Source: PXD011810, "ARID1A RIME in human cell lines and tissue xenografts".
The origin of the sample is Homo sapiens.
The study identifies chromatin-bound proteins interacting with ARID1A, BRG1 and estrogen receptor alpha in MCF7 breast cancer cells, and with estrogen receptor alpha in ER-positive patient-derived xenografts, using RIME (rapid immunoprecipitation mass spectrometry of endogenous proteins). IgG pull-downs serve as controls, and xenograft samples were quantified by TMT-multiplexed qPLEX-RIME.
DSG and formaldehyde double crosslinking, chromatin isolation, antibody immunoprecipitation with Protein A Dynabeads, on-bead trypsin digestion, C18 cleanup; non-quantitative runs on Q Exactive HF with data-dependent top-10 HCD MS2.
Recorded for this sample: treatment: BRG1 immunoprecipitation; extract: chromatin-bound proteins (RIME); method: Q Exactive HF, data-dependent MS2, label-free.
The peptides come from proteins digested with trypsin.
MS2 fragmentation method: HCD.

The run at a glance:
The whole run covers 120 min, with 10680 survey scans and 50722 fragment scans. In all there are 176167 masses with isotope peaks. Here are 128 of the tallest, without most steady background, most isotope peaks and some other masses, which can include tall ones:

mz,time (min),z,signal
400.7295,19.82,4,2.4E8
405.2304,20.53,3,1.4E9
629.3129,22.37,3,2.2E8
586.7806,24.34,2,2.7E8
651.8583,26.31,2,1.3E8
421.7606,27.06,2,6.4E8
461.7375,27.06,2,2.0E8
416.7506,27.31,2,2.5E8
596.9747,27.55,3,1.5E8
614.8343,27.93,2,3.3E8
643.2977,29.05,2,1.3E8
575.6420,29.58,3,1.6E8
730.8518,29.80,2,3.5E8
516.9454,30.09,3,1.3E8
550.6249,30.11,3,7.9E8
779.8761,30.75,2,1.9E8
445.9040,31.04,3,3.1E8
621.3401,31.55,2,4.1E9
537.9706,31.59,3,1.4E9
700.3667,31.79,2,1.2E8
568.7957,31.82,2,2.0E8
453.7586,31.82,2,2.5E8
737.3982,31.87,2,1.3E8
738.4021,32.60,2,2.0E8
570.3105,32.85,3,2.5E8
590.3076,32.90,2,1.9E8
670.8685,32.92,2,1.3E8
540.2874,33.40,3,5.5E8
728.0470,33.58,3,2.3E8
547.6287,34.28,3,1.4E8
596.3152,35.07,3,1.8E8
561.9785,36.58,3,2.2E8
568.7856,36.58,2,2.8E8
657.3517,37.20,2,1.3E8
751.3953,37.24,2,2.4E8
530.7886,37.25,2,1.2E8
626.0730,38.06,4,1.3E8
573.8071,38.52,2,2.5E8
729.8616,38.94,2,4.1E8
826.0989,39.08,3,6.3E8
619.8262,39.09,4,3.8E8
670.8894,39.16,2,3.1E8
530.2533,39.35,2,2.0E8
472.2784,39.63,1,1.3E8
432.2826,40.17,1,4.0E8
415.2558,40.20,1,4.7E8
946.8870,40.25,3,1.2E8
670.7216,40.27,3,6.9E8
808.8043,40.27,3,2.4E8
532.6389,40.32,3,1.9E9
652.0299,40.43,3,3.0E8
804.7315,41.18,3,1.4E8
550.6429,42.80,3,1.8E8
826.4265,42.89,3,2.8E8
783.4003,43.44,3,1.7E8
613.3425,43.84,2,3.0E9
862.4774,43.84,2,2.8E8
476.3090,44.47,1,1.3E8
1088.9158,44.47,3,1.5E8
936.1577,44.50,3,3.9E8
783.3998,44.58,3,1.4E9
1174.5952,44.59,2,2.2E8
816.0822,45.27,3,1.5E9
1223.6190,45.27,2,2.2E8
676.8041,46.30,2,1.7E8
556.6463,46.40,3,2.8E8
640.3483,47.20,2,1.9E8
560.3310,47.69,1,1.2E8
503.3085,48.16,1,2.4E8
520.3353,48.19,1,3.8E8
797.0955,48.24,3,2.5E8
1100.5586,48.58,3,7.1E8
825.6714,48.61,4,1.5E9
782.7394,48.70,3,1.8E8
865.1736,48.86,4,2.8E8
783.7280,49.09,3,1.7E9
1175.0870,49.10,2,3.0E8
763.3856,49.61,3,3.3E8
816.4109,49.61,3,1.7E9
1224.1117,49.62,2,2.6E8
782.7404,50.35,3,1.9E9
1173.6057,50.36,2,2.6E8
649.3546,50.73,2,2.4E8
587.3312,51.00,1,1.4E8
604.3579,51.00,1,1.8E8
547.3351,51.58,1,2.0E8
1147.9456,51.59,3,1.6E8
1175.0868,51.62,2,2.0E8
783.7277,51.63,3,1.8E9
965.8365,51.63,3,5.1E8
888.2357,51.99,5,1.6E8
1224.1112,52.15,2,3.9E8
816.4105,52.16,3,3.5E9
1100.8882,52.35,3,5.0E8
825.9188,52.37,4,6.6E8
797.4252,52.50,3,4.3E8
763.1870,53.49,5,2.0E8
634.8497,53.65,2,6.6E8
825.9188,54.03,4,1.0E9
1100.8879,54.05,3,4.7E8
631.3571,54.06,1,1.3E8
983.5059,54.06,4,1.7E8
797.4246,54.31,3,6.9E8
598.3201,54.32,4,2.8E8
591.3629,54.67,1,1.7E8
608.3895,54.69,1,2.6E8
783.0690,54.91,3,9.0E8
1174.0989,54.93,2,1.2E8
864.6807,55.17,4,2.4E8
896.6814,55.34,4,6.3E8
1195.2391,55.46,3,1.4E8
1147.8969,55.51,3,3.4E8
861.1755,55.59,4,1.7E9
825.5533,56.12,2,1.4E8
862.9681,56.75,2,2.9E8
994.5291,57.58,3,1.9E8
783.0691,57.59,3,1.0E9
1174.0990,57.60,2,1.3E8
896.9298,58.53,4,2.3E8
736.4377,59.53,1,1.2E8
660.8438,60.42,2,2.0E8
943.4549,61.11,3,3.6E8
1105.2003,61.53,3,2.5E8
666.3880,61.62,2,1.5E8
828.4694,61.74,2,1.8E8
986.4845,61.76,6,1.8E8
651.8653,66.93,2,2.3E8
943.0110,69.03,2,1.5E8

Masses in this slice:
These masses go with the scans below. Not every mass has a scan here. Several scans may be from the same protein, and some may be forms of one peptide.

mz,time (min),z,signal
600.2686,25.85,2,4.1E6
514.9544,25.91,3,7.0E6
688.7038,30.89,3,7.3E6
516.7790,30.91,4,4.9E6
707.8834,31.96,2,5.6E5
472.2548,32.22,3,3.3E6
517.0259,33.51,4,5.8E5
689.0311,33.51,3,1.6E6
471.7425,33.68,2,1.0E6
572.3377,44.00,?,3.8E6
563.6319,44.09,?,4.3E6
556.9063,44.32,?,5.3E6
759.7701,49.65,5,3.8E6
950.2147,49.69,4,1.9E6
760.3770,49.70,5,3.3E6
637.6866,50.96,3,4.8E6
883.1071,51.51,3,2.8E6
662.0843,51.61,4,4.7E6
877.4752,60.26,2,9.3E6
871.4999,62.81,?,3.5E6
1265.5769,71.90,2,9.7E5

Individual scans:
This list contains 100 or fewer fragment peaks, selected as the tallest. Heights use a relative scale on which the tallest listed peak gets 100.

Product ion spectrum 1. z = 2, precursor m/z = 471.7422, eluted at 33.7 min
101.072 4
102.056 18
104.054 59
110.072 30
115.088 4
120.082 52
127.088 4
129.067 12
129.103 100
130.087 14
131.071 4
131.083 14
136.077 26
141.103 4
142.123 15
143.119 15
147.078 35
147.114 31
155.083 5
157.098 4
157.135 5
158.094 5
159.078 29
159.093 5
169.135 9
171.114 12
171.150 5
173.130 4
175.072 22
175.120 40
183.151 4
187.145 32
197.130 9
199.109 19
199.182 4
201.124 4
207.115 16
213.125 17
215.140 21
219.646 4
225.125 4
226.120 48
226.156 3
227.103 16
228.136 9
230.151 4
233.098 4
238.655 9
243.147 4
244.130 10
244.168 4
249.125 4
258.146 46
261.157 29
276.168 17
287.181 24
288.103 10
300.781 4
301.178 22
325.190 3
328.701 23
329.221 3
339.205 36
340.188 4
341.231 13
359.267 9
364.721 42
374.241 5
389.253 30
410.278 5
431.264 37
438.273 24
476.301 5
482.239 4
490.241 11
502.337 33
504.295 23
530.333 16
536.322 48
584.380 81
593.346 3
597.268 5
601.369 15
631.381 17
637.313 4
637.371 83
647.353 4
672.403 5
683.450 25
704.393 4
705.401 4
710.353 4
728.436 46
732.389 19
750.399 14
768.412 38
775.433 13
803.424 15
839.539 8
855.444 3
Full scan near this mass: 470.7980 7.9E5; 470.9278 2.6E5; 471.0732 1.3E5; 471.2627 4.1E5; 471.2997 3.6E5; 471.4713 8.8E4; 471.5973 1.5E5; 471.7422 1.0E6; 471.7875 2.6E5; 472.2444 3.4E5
What each peak is:
- 175.120: y(1)
- 276.168: y(2)
- 389.253: y(3)
- 536.322: y(4)
- 637.371: y(5)
- 768.412: y(6)
- 855.444: y(7)
- 175.072: b(2)
- 158.094: y(1)-NH3
- 750.399: y(6)-H2O
- 288.103: b(3)-H2O
- 147.078: a(2)
- 104.054: immonium M
- 120.082: immonium F
Sequence: SSMTFLTR
Probability: 99%
Source protein: RNA-splicing ligase RtcB homolog (RTCB, Q9Y3I0)

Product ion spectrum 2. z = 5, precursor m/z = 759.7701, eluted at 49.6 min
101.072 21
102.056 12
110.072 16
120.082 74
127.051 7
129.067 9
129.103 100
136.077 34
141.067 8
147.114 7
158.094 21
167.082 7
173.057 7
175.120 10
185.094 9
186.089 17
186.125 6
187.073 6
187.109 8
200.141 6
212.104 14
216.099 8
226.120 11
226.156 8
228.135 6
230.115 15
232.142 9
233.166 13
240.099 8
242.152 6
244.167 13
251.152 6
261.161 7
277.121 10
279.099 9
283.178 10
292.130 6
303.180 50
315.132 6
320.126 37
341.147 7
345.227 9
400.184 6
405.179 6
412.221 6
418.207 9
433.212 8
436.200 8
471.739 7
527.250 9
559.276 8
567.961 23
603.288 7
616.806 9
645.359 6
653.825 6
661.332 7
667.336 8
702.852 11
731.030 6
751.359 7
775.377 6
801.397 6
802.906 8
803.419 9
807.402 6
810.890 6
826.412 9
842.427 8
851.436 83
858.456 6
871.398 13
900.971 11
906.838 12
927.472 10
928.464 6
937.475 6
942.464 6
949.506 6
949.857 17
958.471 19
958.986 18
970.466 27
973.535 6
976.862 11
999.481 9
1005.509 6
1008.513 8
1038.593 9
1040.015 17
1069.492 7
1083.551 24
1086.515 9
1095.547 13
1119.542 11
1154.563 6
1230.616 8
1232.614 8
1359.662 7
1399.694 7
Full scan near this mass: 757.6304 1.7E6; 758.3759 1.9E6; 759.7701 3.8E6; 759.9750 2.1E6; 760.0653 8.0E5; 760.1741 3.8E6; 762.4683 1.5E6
What each peak is:
- 175.120: y(1)
- 303.180: y(2)
- 418.207: y(3)
- 661.332: y(5)
- 937.475: y(7)
- 1008.513: y(8)
- 1095.547: y(9)
- 1232.614: y(10)
- 616.806: y(10) 2+
- 667.336: y(11) 2+
- 702.852: y(12) 2+
- 802.906: y(14) 2+
- 851.436: y(15) 2+
- 567.961: y(15) 3+
- 900.971: y(16) 2+
- 1040.015: y(18) 2+
- 1154.563: y(20) 2+
- 942.464: y(24) 3+
- 173.057: b(2)
- 871.398: b(8)
- 436.200: b(8) 2+
- 970.466: b(9)
- 1083.551: b(10)
- 1230.616: b(11)
- 1359.662: b(12)
- 158.094: y(1)-NH3
- 842.427: y(15)-H2O 2+
- 167.082: int(PS-H2O)
- 185.094: int(PS)
- 187.073: int(GE)
- 212.104: int(QT-H2O)
- 230.115: int(QT)
- 233.166: int(IF-CO)
- 261.161: int(IF)
- 277.121: int(FE)
- 279.099: int(YD)
- 292.130: int(QY)
- 405.179: int(FEQ)
- 101.072: immonium Q
- 102.056: immonium E
- 110.072: immonium H
- 120.082: immonium F
- 136.077: immonium Y
Sequence: GDGEEQRVVIFEQTQYDVPSLATHSAYLKDDQR
Probability: 90%
Source protein: Grainyhead-like protein 2 homolog (GRHL2, Q6ISB3)

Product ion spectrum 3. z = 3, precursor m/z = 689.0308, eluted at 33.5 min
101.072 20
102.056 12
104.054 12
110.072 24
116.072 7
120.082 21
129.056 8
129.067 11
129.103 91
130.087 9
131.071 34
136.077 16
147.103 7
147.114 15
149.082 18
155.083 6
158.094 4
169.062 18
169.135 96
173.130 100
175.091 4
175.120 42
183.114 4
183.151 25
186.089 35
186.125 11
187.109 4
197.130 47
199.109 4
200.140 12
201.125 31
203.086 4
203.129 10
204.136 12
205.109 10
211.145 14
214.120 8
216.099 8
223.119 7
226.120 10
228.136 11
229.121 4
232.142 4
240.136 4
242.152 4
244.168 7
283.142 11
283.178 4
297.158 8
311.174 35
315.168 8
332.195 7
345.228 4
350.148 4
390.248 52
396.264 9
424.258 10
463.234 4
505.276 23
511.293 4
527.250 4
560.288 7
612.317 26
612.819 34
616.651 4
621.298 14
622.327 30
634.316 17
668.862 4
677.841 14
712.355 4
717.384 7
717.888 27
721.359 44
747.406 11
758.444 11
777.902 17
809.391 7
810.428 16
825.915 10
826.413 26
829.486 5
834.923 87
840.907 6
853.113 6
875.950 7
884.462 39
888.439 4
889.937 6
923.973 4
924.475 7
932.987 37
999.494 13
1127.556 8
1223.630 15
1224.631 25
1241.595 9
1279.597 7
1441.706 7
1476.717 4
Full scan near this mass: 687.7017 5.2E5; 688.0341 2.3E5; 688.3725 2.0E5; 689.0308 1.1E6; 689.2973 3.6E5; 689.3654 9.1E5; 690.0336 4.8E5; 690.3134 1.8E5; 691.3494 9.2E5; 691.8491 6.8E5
What each peak is:
- 175.120: y(1)
- 390.248: y(3)
- 505.276: y(4)
- 634.316: y(5)
- 747.406: y(6)
- 884.462: y(7)
- 999.494: y(8)
- 1127.556: y(9)
- 1241.595: y(10)
- 621.298: y(10) 2+
- 677.841: y(11) 2+
- 1441.706: y(12)
- 721.359: y(12) 2+
- 777.902: y(13) 2+
- 834.923: y(14) 2+
- 932.987: y(16) 2+
- 622.327: y(16) 3+
- 201.125: b(2)
- 511.293: b(5)
- 158.094: y(1)-NH3
- 712.355: y(12)-H2O 2+
- 825.915: y(14)-H2O 2+
- 826.413: y(14)-NH3 2+
- 875.950: y(15)-NH3 2+
- 923.973: y(16)-H2O 2+
- 924.475: y(16)-NH3 2+
- 183.114: b(2)-H2O
- 173.130: a(2)
- 297.158: int(NLS-H2O)
- 311.174: int(PVN)
- 315.168: int(NLS)
- 424.258: int(PVNL)
- 101.072: immonium Q
- 102.056: immonium E
- 110.072: immonium H
Sequence: TVPVNLSLNQDHLEN(+0.98)SKR
Probability: 99%
Source protein: Grainyhead-like protein 2 homolog (GRHL2, Q6ISB3)

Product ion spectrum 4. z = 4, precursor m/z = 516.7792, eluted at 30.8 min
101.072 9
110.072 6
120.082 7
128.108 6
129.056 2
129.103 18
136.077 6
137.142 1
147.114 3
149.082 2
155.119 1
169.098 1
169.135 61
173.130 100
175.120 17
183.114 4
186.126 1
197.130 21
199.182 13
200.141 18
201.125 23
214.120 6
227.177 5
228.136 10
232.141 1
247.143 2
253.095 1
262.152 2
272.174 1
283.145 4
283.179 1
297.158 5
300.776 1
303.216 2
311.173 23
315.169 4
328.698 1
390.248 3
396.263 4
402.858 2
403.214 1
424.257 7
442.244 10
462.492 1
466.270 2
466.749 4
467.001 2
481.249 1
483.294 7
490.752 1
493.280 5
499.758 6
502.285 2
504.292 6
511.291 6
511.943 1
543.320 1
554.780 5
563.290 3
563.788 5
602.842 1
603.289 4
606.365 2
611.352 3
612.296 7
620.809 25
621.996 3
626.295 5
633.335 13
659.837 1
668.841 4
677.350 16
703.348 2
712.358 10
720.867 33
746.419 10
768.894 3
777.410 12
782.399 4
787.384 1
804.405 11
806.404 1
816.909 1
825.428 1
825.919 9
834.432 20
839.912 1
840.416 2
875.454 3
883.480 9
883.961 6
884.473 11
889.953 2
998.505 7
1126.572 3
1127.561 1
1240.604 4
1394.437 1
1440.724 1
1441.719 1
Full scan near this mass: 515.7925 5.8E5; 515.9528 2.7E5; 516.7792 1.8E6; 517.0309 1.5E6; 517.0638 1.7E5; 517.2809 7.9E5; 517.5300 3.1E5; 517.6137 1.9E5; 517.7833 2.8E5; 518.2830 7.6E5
Relative to scan 3, this peptide measures about 0.98 Da lighter. Shared peaks include that scan's b(2), b(5), y(1) and y(3). Shifted by that mass: scan 3's y(4) to 504.292, y(5) to 633.335, y(6) to 746.419, y(7) to 883.480, y(8) to 998.505.
What each peak is:
- 175.120: y(1)
- 303.216: y(2)
- 390.248: y(3)
- 504.292: y(4)
- 633.335: y(5)
- 746.419: y(6)
- 883.480: y(7)
- 442.244: y(7) 2+
- 998.505: y(8)
- 499.758: y(8) 2+
- 1126.572: y(9)
- 563.788: y(9) 2+
- 1240.604: y(10)
- 620.809: y(10) 2+
- 677.350: y(11) 2+
- 1440.724: y(12)
- 720.867: y(12) 2+
- 777.410: y(13) 2+
- 834.432: y(14) 2+
- 883.961: y(15) 2+
- 621.996: y(16) 3+
- 466.749: y(16) 4+
- 201.125: b(2)
- 511.291: b(5)
- 490.752: y(8)-H2O 2+
- 554.780: y(9)-H2O 2+
- 612.296: y(10)-NH3 2+
- 668.841: y(11)-NH3 2+
- 712.358: y(12)-NH3 2+
- 768.894: y(13)-NH3 2+
- 825.428: y(14)-H2O 2+
- 825.919: y(14)-NH3 2+
- 875.454: y(15)-NH3 2+
- 183.114: b(2)-H2O
- 493.280: b(5)-H2O
- 606.365: b(6)-H2O
- 173.130: a(2)
- 483.294: a(5)
- 169.135: int(VP-CO)
- 186.126: int(VN-CO)
- 197.130: int(VP)
- 200.141: int(NL-CO)
- 214.120: int(VN)
- 228.136: int(NL)
- 253.095: int(DH)
- 297.158: int(NLS-H2O)
- 311.173: int(PVN)
- 315.169: int(NLS)
- 424.257: int(PVNL)
- 101.072: immonium Q
- 110.072: immonium H
- 467.001: y(16) 4+ isotope
- 1441.719: y(12) isotope
Sequence: TVPVNLSLNQDHLENSKR
Probability: 99%
Source protein: Grainyhead-like protein 2 homolog (GRHL2, Q6ISB3)

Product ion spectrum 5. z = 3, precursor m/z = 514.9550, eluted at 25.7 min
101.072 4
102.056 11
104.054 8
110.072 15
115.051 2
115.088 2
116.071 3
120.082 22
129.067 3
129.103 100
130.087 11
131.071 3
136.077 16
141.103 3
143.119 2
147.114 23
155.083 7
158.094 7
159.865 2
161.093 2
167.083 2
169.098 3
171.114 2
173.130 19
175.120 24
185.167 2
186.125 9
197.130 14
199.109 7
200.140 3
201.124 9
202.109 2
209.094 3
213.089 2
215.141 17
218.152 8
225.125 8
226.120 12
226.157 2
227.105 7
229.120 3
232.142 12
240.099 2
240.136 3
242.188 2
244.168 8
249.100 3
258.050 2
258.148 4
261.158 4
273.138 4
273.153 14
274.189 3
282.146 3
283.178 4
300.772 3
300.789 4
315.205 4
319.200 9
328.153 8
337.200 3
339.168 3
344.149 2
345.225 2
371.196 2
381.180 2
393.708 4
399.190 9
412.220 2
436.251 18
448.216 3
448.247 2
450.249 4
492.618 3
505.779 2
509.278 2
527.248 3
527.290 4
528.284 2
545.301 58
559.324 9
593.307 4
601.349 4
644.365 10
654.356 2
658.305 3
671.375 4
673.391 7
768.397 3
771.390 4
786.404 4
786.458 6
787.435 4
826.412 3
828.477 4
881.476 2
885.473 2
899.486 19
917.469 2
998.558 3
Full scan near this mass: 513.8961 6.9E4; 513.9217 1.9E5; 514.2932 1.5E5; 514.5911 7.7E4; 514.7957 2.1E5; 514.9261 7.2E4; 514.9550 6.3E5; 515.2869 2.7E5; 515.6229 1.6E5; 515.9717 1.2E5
What each peak is:
- 147.114: y(1)
- 218.152: y(2)
- 319.200: y(3)
- 448.247: y(4)
- 545.301: y(5)
- 273.153: y(5) 2+
- 644.365: y(6)
- 186.125: b(2)
- 671.375: b(6)
- 786.404: b(7)
- 393.708: b(7) 2+
- 899.486: b(8)
- 450.249: b(8) 2+
- 998.558: b(9)
- 129.103: y(1)-H2O
- 130.087: y(1)-NH3
- 200.140: y(2)-H2O
- 201.124: y(2)-NH3
- 527.290: y(5)-H2O
- 169.098: b(2)-NH3
- 654.356: b(6)-NH3
- 768.397: b(7)-H2O
- 881.476: b(8)-H2O
- 509.278: prec-NH3 3+
- 328.153: int(PET)
- 344.149: int(LDD)
- 399.190: int(PETA)
- 102.056: immonium E
Sequence: KGKELDDLVPETAK
Probability: 99%
Source protein: Isoform 2 of SWI/SNF complex subunit SMARCC2 (SMARCC2, Q8TAQ2-2)

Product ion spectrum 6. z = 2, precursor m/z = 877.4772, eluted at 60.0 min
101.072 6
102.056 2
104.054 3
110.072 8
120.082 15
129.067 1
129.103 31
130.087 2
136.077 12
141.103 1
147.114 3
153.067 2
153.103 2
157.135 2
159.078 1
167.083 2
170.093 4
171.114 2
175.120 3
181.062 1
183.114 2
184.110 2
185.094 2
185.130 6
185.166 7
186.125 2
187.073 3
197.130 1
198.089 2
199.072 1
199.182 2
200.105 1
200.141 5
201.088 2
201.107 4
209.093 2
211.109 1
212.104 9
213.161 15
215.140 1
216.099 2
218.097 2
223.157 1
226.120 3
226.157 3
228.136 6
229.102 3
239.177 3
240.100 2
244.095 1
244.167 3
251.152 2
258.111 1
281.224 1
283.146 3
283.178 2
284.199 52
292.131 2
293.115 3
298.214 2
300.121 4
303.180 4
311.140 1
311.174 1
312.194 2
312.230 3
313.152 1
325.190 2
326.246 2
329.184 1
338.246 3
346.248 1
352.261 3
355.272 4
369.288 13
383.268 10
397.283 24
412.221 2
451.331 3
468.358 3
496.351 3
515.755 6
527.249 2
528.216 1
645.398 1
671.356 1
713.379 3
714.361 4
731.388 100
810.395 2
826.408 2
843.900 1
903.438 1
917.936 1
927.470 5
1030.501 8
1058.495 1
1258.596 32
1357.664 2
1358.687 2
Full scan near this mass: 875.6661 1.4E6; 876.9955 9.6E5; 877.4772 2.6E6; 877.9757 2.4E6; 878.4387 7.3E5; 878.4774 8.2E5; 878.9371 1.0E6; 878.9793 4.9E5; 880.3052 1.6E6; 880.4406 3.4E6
What each peak is:
- 175.120: y(1)
- 731.388: y(6)
- 1030.501: y(9)
- 515.755: y(9) 2+
- 1258.596: y(11)
- 1357.664: y(12)
- 213.161: b(2)
- 284.199: b(3)
- 397.283: b(4)
- 496.351: b(5)
- 713.379: y(6)-H2O
- 714.361: y(6)-NH3
- 185.166: a(2)
- 369.288: a(4)
- 468.358: a(5)
- 157.135: int(AL-CO)
- 167.083: int(PS-H2O)
- 171.114: int(VA)
- 185.094: int(PS)
- 185.130: int(AL)
- 197.130: int(VP)
- 198.089: int(NT-H2O)
- 201.107: int(PM-CO)
- 216.099: int(NT)
- 229.102: int(PM)
- 300.121: int(PSD)
- 383.268: int(VALV)
- 528.216: int(PMPSD)
- 104.054: immonium M
- 120.082: immonium F
Sequence: LVALVPMPSDPPFNTR
Probability: 90%
Source protein: Grainyhead-like protein 2 homolog (GRHL2, Q6ISB3)

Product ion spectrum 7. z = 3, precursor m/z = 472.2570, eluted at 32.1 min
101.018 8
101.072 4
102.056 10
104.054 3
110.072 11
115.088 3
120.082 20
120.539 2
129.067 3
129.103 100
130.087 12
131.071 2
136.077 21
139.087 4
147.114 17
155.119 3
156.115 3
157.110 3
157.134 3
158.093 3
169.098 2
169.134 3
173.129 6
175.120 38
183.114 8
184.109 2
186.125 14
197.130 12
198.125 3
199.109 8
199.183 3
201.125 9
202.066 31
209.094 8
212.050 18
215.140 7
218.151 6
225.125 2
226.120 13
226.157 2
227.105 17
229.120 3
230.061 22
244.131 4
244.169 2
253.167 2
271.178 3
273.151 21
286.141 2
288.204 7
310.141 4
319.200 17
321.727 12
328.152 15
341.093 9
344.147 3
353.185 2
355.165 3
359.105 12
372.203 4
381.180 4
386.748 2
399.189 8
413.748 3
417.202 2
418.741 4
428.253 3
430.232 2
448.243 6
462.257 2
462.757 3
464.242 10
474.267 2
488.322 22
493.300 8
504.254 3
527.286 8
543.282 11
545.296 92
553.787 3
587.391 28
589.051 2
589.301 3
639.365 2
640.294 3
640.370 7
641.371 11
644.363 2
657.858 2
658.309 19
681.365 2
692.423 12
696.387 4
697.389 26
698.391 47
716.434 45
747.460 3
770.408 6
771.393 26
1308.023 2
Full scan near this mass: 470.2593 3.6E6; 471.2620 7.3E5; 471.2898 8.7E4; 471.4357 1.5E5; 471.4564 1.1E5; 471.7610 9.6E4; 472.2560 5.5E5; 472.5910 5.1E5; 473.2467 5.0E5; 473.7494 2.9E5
Against scan 5, the neutral mass is about 128.09 Da lighter. Shared peaks include scan 5's y(1), y(2), y(3), y(4), y(5), y(5) 2+ and y(6). Shifted by that mass: that scan's b(6) to 543.282 (b(5) here), b(7) to 658.309 (b(6) here), b(8) to 771.393 (b(7) here).
What each peak is:
- 147.114: y(1)
- 218.151: y(2)
- 319.200: y(3)
- 448.243: y(4)
- 545.296: y(5)
- 273.151: y(5) 2+
- 644.363: y(6)
- 186.125: b(2)
- 428.253: b(4)
- 543.282: b(5)
- 658.309: b(6)
- 771.393: b(7)
- 129.103: y(1)-H2O
- 130.087: y(1)-NH3
- 201.125: y(2)-NH3
- 430.232: y(4)-H2O
- 527.286: y(5)-H2O
- 169.098: b(2)-NH3
- 640.294: b(6)-H2O
- 310.141: int(PET-H2O)
- 328.152: int(PET)
- 344.147: int(LDD)
- 399.189: int(PETA)
- 102.056: immonium E
Sequence: GKELDDLVPETAK
Probability: 99%
Source protein: Isoform 2 of SWI/SNF complex subunit SMARCC2 (SMARCC2, Q8TAQ2-2)

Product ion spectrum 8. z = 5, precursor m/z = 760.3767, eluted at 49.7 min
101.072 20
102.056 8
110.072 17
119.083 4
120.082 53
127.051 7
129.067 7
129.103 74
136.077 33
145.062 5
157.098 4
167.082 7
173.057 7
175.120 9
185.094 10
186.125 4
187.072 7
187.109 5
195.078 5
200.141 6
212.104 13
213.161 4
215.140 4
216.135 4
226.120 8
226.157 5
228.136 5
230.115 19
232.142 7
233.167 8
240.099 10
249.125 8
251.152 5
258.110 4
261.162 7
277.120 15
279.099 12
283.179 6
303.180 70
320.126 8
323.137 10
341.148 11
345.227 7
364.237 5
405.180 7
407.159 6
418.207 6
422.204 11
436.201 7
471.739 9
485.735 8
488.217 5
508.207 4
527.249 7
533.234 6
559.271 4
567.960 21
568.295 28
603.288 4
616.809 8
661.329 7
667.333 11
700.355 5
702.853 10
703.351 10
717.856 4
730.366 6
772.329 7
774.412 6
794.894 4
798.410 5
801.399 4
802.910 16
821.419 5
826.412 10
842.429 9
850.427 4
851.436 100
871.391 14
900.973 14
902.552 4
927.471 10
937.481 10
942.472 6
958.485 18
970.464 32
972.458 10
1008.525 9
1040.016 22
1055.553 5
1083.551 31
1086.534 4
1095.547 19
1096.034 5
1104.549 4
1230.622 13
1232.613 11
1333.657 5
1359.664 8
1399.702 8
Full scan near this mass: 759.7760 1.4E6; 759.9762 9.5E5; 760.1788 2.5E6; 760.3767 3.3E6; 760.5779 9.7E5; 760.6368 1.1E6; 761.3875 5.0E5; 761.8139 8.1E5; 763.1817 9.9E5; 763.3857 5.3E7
What each peak is:
- 175.120: y(1)
- 303.180: y(2)
- 418.207: y(3)
- 533.234: y(4)
- 661.329: y(5)
- 774.412: y(6)
- 937.481: y(7)
- 1008.525: y(8)
- 1095.547: y(9)
- 1232.613: y(10)
- 616.809: y(10) 2+
- 1333.657: y(11)
- 667.333: y(11) 2+
- 702.853: y(12) 2+
- 802.910: y(14) 2+
- 851.436: y(15) 2+
- 567.960: y(15) 3+
- 900.973: y(16) 2+
- 958.485: y(17) 2+
- 1040.016: y(18) 2+
- 942.472: y(24) 3+
- 173.057: b(2)
- 772.329: b(7)
- 871.391: b(8)
- 436.201: b(8) 2+
- 970.464: b(9)
- 485.735: b(9) 2+
- 1083.551: b(10)
- 1230.622: b(11)
- 1359.664: b(12)
- 794.894: b(14) 2+
- 1096.034: b(19) 2+
- 842.429: y(15)-H2O 2+
- 145.062: a(2)
- 1055.553: a(10)
- 157.098: int(PS-CO)
- 167.082: int(PS-H2O)
- 185.094: int(PS)
- 187.072: int(GE)
- 212.104: int(QT-H2O)
- 213.161: int(VI)
- 230.115: int(QT)
- 233.167: int(IF-CO)
- 240.099: int(EQ-H2O)
- 249.125: int(FE-CO)
- 258.110: int(EQ)
- 261.162: int(IF)
- 277.120: int(FE)
- 279.099: int(YD)
- 405.180: int(FEQ)
- 407.159: int(QYD)
- 508.207: int(TQYD)
- 101.072: immonium Q
- 102.056: immonium E
- 110.072: immonium H
- 120.082: immonium F
- 136.077: immonium Y
- 568.295: y(15) 3+ isotope
- 703.351: y(12) 2+ isotope
Sequence: GDGEEQRVVIFEQTQYDVPSLATHSAYLKDDQR isolated at M+3
Probability: 90%
Not ruled out: GDGEEQRVVIFEQTQ(+0.98)YDVPSLATHSAYLKDDQR isolated at M+2 (5%)
Deamidation and a 13C precursor both add about 1 Da.
Source protein: Grainyhead-like protein 2 homolog (GRHL2, Q6ISB3)

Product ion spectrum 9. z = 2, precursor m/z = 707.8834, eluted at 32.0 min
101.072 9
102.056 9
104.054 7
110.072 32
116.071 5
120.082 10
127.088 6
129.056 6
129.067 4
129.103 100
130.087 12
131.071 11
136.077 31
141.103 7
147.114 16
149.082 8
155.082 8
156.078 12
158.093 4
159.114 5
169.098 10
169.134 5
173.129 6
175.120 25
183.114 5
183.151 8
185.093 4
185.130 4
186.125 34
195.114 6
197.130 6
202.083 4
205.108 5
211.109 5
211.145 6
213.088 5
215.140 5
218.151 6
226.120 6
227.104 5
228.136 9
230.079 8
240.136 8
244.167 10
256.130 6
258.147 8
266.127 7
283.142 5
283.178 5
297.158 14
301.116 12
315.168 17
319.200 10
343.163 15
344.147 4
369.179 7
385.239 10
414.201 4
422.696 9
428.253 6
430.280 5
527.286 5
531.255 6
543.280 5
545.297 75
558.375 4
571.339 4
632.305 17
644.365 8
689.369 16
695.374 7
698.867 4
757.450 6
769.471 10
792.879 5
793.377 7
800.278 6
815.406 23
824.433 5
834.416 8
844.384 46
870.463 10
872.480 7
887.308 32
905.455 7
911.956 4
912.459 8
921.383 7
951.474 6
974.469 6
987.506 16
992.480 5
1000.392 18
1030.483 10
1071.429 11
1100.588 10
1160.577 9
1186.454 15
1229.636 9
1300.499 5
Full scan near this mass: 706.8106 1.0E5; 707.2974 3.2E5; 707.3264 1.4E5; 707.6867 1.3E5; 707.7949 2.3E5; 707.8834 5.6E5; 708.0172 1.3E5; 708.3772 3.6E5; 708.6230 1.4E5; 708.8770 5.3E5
Same neutral mass as scan 7, at another charge and at about the same time. Shared peaks include scan 7's b(2), b(4), b(5), y(1), y(2), y(3), y(5) and y(6).
What each peak is:
- 147.114: y(1)
- 218.151: y(2)
- 319.200: y(3)
- 545.297: y(5)
- 644.365: y(6)
- 757.450: y(7)
- 872.480: y(8)
- 987.506: y(9)
- 1100.588: y(10)
- 1229.636: y(11)
- 186.125: b(2)
- 315.168: b(3)
- 428.253: b(4)
- 543.280: b(5)
- 870.463: b(8)
- 129.103: y(1)-H2O
- 130.087: y(1)-NH3
- 527.286: y(5)-H2O
- 169.098: b(2)-NH3
- 297.158: b(3)-H2O
- 698.867: prec-H2O 2+
- 344.147: int(LDD)
- 102.056: immonium E
Sequence: GKELDDLVPETAK
Probability: 90%
Source protein: Isoform 2 of SWI/SNF complex subunit SMARCC2 (SMARCC2, Q8TAQ2-2)

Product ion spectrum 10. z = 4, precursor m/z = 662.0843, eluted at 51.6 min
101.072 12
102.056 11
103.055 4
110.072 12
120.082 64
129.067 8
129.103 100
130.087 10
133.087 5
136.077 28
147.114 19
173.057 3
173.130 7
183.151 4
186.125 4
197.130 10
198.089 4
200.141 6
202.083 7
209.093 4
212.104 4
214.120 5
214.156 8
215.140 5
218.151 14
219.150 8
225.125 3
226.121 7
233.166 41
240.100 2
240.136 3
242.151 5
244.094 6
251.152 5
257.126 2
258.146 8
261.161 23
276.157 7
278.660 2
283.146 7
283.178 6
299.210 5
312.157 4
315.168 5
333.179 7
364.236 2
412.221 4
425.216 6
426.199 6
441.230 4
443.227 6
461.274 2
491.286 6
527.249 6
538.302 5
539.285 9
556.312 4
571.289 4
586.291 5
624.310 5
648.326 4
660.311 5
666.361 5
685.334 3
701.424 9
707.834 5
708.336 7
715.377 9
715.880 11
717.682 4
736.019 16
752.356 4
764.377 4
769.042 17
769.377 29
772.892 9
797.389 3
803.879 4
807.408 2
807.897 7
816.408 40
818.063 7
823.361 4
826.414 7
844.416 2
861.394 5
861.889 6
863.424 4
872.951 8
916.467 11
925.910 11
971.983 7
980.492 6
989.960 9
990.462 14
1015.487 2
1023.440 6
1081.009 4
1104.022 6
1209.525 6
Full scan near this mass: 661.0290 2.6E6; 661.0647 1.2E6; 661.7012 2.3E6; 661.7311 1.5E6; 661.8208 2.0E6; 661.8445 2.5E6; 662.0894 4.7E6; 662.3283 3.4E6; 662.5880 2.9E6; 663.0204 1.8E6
What each peak is:
- 147.114: y(1)
- 491.286: y(5)
- 701.424: y(7)
- 708.336: b(6)
- 823.361: b(7)
- 1023.440: b(9)
- 1209.525: b(10)
- 129.103: y(1)-H2O
- 130.087: y(1)-NH3
- 660.311: b(11)-H2O 2+
- 102.056: immonium E
- 136.077: immonium Y
Sequence: RAYTSEDEAWKSYLENPLTAATK isolated at M+1
Probability: 70%
Not ruled out: other (30%)
Source protein: Grainyhead-like protein 2 homolog (GRHL2, Q6ISB3), if the peptide is right

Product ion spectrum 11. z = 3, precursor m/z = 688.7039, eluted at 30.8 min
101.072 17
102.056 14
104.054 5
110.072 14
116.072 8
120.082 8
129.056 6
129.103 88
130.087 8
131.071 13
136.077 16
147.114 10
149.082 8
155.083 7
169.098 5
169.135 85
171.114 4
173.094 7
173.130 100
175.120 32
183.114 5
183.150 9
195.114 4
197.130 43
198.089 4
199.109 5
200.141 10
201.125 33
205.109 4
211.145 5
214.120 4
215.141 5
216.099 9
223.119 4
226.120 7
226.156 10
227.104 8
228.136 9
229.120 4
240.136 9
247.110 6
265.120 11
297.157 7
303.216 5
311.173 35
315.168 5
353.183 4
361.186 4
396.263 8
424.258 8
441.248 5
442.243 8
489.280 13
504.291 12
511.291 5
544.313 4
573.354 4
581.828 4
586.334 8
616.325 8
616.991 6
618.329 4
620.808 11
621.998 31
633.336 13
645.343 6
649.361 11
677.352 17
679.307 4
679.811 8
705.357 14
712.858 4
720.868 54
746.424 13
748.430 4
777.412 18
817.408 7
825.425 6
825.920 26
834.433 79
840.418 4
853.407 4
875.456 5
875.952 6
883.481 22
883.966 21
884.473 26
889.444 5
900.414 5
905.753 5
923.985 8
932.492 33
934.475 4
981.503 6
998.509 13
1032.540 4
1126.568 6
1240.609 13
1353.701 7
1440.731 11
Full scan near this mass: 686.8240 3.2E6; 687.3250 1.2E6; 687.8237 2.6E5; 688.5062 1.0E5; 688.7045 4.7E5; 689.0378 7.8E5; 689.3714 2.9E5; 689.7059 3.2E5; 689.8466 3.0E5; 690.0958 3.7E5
The same neutral mass as scan 4, at another charge and at about the same time. Shared peaks include that scan's y(10) 2+, y(11) 2+, y(12), y(12) 2+, y(13) 2+, y(14) 2+, y(15) 2+ and y(16) 3+.
What each peak is:
- 175.120: y(1)
- 303.216: y(2)
- 504.291: y(4)
- 633.336: y(5)
- 746.424: y(6)
- 883.481: y(7)
- 442.243: y(7) 2+
- 998.509: y(8)
- 1126.568: y(9)
- 1240.609: y(10)
- 620.808: y(10) 2+
- 1353.701: y(11)
- 677.352: y(11) 2+
- 1440.731: y(12)
- 720.868: y(12) 2+
- 777.412: y(13) 2+
- 834.433: y(14) 2+
- 883.966: y(15) 2+
- 932.492: y(16) 2+
- 621.998: y(16) 3+
- 201.125: b(2)
- 511.291: b(5)
- 825.425: y(14)-H2O 2+
- 825.920: y(14)-NH3 2+
- 875.456: y(15)-NH3 2+
- 923.985: y(16)-NH3 2+
- 183.114: b(2)-H2O
- 173.130: a(2)
- 169.135: int(VP-CO)
- 197.130: int(VP)
- 200.141: int(NL-CO)
- 214.120: int(VN)
- 228.136: int(NL)
- 297.157: int(NLS-H2O)
- 311.173: int(PVN)
- 315.168: int(NLS)
- 424.258: int(PVNL)
- 101.072: immonium Q
- 102.056: immonium E
- 110.072: immonium H
- 875.952: y(15)-NH3 2+ isotope
- 884.473: y(15) 2+ isotope
Sequence: TVPVNLSLNQDHLENSKR
Probability: 99%
Source protein: Grainyhead-like protein 2 homolog (GRHL2, Q6ISB3)

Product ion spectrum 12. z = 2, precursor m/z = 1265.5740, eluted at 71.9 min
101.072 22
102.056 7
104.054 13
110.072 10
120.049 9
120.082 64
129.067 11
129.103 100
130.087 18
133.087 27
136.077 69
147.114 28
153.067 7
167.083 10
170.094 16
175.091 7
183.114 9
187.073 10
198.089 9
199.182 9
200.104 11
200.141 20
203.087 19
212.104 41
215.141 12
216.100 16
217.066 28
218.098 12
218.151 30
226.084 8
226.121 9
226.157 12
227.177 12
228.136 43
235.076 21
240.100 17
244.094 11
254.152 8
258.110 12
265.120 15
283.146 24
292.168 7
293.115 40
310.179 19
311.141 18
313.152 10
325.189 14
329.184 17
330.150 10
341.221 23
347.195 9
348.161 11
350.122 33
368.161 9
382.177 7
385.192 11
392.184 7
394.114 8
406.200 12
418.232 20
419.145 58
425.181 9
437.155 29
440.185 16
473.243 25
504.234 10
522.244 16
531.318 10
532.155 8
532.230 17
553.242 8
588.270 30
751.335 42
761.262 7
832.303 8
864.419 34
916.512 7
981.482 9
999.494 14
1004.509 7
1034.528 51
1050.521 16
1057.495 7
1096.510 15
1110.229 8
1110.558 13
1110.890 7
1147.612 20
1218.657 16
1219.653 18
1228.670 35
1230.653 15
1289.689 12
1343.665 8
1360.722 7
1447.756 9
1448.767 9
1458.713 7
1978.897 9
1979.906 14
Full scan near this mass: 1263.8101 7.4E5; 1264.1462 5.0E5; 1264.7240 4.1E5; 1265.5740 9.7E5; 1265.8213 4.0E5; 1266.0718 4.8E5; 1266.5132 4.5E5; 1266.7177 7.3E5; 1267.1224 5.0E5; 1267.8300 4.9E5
What each peak is:
- 147.114: y(1)
- 310.179: y(2)
- 473.243: y(3)
- 588.270: y(4)
- 751.335: y(5)
- 864.419: y(6)
- 1034.528: y(8)
- 1147.612: y(9)
- 1218.657: y(10)
- 1289.689: y(11)
- 1360.722: y(12)
- 1447.756: y(13)
- 1978.897: y(18)
- 203.087: b(2)
- 350.122: b(3)
- 437.155: b(4)
- 129.103: y(1)-H2O
- 130.087: y(1)-NH3
- 292.168: y(2)-H2O
- 419.145: b(4)-H2O
- 532.230: b(5)-H2O
- 175.091: a(2)
- 330.150: int(M(+15.99)SI-H2O)
- 348.161: int(M(+15.99)SI)
- 392.184: int(LYD)
- 102.056: immonium E
- 104.054: immonium M
- 136.077: immonium Y
- 1219.653: y(10) isotope
- 1448.767: y(13) isotope
- 1979.906: y(18) isotope
Sequence: AMM(+15.99)SIN(+0.98)GDEDSAAALGLLYDYYK isolated at M+2
Probability: 90%
Source protein: Grainyhead-like protein 2 homolog (GRHL2, Q6ISB3) (or a close relative)

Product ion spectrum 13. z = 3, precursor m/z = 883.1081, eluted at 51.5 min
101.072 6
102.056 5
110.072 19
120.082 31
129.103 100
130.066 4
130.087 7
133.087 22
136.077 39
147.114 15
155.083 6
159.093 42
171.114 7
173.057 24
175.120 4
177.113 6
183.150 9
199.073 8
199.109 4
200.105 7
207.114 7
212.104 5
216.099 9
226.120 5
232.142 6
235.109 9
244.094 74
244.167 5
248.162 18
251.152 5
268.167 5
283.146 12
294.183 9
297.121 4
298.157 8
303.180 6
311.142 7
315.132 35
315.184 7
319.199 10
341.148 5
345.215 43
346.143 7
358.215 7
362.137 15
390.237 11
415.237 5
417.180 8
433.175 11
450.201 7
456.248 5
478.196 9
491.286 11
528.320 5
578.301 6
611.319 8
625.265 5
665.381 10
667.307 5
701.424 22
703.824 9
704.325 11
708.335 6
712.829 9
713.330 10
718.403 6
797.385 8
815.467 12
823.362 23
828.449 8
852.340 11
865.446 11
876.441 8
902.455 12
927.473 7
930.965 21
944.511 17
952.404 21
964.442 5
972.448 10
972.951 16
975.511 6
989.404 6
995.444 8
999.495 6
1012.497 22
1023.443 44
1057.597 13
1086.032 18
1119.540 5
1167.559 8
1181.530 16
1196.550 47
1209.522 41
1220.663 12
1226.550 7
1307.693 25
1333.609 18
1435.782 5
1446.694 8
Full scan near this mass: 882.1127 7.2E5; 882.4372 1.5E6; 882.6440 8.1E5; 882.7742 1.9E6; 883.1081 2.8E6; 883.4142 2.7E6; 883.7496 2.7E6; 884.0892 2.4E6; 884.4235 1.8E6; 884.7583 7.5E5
What each peak is:
- 147.114: y(1)
- 248.162: y(2)
- 319.199: y(3)
- 390.237: y(4)
- 491.286: y(5)
- 701.424: y(7)
- 815.467: y(8)
- 944.511: y(9)
- 1057.597: y(10)
- 1220.663: y(11)
- 1307.693: y(12)
- 1435.782: y(13)
- 718.403: y(13) 2+
- 708.335: b(6)
- 823.362: b(7)
- 952.404: b(8)
- 1023.443: b(9)
- 1209.522: b(10)
- 712.829: b(12) 2+
- 972.448: b(16) 2+
- 129.103: y(1)-H2O
- 130.087: y(1)-NH3
- 703.824: b(12)-H2O 2+
- 995.444: a(9)
- 1181.530: a(10)
- 341.148: int(ENP)
- 102.056: immonium E
- 136.077: immonium Y
- 159.093: immonium W
- 704.325: b(12)-H2O 2+ isotope
- 713.330: b(12) 2+ isotope
- 972.951: b(16) 2+ isotope
Sequence: RAYTSEDEAWKSYLENPLTAATK isolated at M+3
Probability: 99%
Source protein: Grainyhead-like protein 2 homolog (GRHL2, Q6ISB3)

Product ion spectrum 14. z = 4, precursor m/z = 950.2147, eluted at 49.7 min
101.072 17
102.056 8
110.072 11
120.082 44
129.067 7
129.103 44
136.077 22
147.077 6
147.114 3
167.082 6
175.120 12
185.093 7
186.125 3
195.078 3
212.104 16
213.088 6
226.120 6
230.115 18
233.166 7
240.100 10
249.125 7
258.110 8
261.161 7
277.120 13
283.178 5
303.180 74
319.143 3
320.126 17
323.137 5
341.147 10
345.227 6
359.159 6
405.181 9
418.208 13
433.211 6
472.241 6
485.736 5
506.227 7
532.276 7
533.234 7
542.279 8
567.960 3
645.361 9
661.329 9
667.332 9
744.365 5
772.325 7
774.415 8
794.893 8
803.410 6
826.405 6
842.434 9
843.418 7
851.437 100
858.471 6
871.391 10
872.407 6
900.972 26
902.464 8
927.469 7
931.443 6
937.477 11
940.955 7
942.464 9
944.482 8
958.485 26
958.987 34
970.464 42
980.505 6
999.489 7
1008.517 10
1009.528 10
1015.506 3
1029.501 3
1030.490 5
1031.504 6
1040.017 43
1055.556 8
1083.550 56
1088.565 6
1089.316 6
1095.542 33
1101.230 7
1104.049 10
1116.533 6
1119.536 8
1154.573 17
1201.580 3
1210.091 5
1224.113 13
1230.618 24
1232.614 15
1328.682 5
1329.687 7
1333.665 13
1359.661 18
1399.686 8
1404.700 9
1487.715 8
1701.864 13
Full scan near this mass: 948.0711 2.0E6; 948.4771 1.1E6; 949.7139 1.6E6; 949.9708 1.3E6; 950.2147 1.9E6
What each peak is:
- 175.120: y(1)
- 303.180: y(2)
- 418.208: y(3)
- 533.234: y(4)
- 661.329: y(5)
- 774.415: y(6)
- 937.477: y(7)
- 1008.517: y(8)
- 1095.542: y(9)
- 1232.614: y(10)
- 1333.665: y(11)
- 667.332: y(11) 2+
- 1404.700: y(12)
- 1701.864: y(15)
- 851.437: y(15) 2+
- 567.960: y(15) 3+
- 900.972: y(16) 2+
- 958.485: y(17) 2+
- 1040.017: y(18) 2+
- 1104.049: y(19) 2+
- 1154.573: y(20) 2+
- 942.464: y(24) 3+
- 772.325: b(7)
- 871.391: b(8)
- 970.464: b(9)
- 485.736: b(9) 2+
- 1083.550: b(10)
- 542.279: b(10) 2+
- 1230.618: b(11)
- 1359.661: b(12)
- 1487.715: b(13)
- 744.365: b(13) 2+
- 794.893: b(14) 2+
- 842.434: y(15)-H2O 2+
- 1031.504: y(18)-NH3 2+
- 1210.091: y(21)-NH3 2+
- 931.443: b(16)-H2O 2+
- 1055.556: a(10)
- 167.082: int(PS-H2O)
- 185.093: int(PS)
- 212.104: int(QT-H2O)
- 230.115: int(QT)
- 233.166: int(IF-CO)
- 240.100: int(EQ-H2O)
- 249.125: int(FE-CO)
- 258.110: int(EQ)
- 261.161: int(IF)
- 277.120: int(FE)
- 341.147: int(EQT-H2O)
- 359.159: int(EQT)
- 405.181: int(FEQ)
- 472.241: int(LKDD)
- 506.227: int(FEQT)
- 101.072: immonium Q
- 102.056: immonium E
- 110.072: immonium H
- 120.082: immonium F
- 136.077: immonium Y
- 958.987: y(17) 2+ isotope
- 1009.528: y(8) isotope
Sequence: GDGEEQRVVIFEQTQYDVPSLATHSAYLKDDQR isolated at M+3
Probability: 98%
Source protein: Grainyhead-like protein 2 homolog (GRHL2, Q6ISB3)

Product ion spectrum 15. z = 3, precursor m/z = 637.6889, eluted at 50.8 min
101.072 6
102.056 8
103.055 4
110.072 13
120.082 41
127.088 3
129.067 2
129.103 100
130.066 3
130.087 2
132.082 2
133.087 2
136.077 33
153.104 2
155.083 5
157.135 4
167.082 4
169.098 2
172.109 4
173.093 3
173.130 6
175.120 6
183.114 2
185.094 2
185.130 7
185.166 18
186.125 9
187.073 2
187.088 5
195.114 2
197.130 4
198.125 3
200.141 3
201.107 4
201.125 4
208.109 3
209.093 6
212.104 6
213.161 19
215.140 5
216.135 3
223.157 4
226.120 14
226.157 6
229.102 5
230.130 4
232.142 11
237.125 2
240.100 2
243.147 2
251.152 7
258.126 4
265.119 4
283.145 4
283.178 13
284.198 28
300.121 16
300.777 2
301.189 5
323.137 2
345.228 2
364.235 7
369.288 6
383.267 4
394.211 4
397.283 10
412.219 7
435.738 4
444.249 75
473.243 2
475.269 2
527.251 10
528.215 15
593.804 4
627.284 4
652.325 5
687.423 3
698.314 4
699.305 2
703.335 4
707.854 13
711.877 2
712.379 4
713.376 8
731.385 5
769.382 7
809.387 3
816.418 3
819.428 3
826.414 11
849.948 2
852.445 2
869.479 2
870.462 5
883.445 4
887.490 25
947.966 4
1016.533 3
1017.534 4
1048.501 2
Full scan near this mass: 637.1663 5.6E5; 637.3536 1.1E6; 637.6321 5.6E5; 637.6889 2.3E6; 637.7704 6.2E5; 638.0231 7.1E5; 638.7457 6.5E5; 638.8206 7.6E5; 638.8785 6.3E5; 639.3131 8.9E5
What each peak is:
- 175.120: y(1)
- 887.490: y(7)
- 444.249: y(7) 2+
- 593.804: y(10) 2+
- 707.854: y(12) 2+
- 213.161: b(2)
- 284.198: b(3)
- 397.283: b(4)
- 869.479: y(7)-H2O
- 870.462: y(7)-NH3
- 435.738: y(7)-NH3 2+
- 185.166: a(2)
- 369.288: a(4)
- 300.121: int(PSD)
- 383.267: int(VALV)
- 528.215: int(PMPSD)
- 713.376: int(PPFNTR)
- 120.082: immonium F
Sequence: LVALVPMPSDPPFNTRR isolated at M+1
Probability: 85%
Not ruled out: other (15%)
Source protein: Grainyhead-like protein 2 homolog (GRHL2, Q6ISB3)

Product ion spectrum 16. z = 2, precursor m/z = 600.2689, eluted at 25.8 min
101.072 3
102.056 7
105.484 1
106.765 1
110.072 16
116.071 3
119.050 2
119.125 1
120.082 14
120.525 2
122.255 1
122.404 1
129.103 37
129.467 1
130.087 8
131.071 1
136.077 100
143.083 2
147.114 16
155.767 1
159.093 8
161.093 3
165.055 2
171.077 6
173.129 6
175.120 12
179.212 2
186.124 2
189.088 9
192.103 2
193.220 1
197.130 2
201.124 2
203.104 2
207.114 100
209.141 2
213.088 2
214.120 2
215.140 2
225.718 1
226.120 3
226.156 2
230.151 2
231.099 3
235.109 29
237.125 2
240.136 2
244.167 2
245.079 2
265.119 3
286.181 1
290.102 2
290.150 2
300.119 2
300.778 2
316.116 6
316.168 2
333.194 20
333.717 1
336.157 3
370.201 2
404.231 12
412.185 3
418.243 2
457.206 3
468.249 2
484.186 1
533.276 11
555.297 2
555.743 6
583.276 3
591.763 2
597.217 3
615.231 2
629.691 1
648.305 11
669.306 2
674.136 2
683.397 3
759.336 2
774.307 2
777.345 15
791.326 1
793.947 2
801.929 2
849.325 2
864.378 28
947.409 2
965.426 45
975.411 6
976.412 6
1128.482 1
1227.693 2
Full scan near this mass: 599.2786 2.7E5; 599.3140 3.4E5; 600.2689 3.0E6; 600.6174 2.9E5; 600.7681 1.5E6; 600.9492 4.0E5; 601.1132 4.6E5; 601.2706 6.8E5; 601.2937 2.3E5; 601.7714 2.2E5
What each peak is:
- 147.114: y(1)
- 333.194: y(2)
- 404.231: y(3)
- 533.276: y(4)
- 648.305: y(5)
- 777.345: y(6)
- 864.378: y(7)
- 965.426: y(8)
- 1128.482: y(9)
- 235.109: b(2)
- 336.157: b(3)
- 129.103: y(1)-H2O
- 130.087: y(1)-NH3
- 316.168: y(2)-NH3
- 759.336: y(6)-H2O
- 947.409: y(8)-H2O
- 555.743: y(9)-H2O 2+
- 849.325: b(8)-H2O
- 207.114: a(2)
- 161.093: int(TS-CO)
- 171.077: int(TS-H2O)
- 189.088: int(TS)
- 237.125: int(YT-CO)
- 245.079: int(ED)
- 265.119: int(YT)
- 316.116: int(DEA)
- 102.056: immonium E
- 136.077: immonium Y
- 159.093: immonium W
Sequence: AYTSEDEAWK
Probability: 99%
Source protein: Grainyhead-like protein 2 homolog (GRHL2, Q6ISB3)

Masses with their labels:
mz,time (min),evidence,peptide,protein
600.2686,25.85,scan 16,AYTSEDEAWK,GRHL2
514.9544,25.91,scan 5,KGKELDDLVPETAK,SMARCC2
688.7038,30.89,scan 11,TVPVNLSLNQDHLENSKR,GRHL2
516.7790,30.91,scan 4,TVPVNLSLNQDHLENSKR,GRHL2
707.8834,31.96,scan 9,GKELDDLVPETAK,SMARCC2
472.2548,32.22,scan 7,GKELDDLVPETAK,SMARCC2
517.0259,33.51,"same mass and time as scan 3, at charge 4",TVPVNLSLNQDHLEN(+0.98)SKR,GRHL2
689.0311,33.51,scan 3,TVPVNLSLNQDHLEN(+0.98)SKR,GRHL2
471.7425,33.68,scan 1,SSMTFLTR,RTCB
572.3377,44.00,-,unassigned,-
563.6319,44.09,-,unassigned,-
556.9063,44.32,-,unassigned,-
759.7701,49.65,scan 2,GDGEEQRVVIFEQTQYDVPSLATHSAYLKDDQR,GRHL2
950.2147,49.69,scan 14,GDGEEQRVVIFEQTQYDVPSLATHSAYLKDDQR isolated at M+3,GRHL2
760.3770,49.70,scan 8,GDGEEQRVVIFEQTQYDVPSLATHSAYLKDDQR isolated at M+3,GRHL2
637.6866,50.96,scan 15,LVALVPMPSDPPFNTRR isolated at M+1,GRHL2
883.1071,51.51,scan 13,RAYTSEDEAWKSYLENPLTAATK isolated at M+3,GRHL2
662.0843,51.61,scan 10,RAYTSEDEAWKSYLENPLTAATK isolated at M+1 (uncertain),"GRHL2, if the peptide is right"
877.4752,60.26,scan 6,LVALVPMPSDPPFNTR,GRHL2
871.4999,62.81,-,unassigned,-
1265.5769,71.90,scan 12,AMM(+15.99)SIN(+0.98)GDEDSAAALGLLYDYYK isolated at M+2,GRHL2 (or a close relative)

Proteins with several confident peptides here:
- Scans 2, 3, 4, 6, 8, 11, 12, 13, 14, 15 and 16: 7 peptides of Grainyhead-like protein 2 homolog (GRHL2, Q6ISB3). These scans cover residues 11-72, 119-136 and 177-209 of its 625 residues. 1 of the peptides could also come from a close relative. Scan 10 may belong here too.
- Scans 5, 7 and 9: 2 peptides of Isoform 2 of SWI/SNF complex subunit SMARCC2 (SMARCC2, Q8TAQ2-2). These scans cover residues 563-576 of its 1130 residues.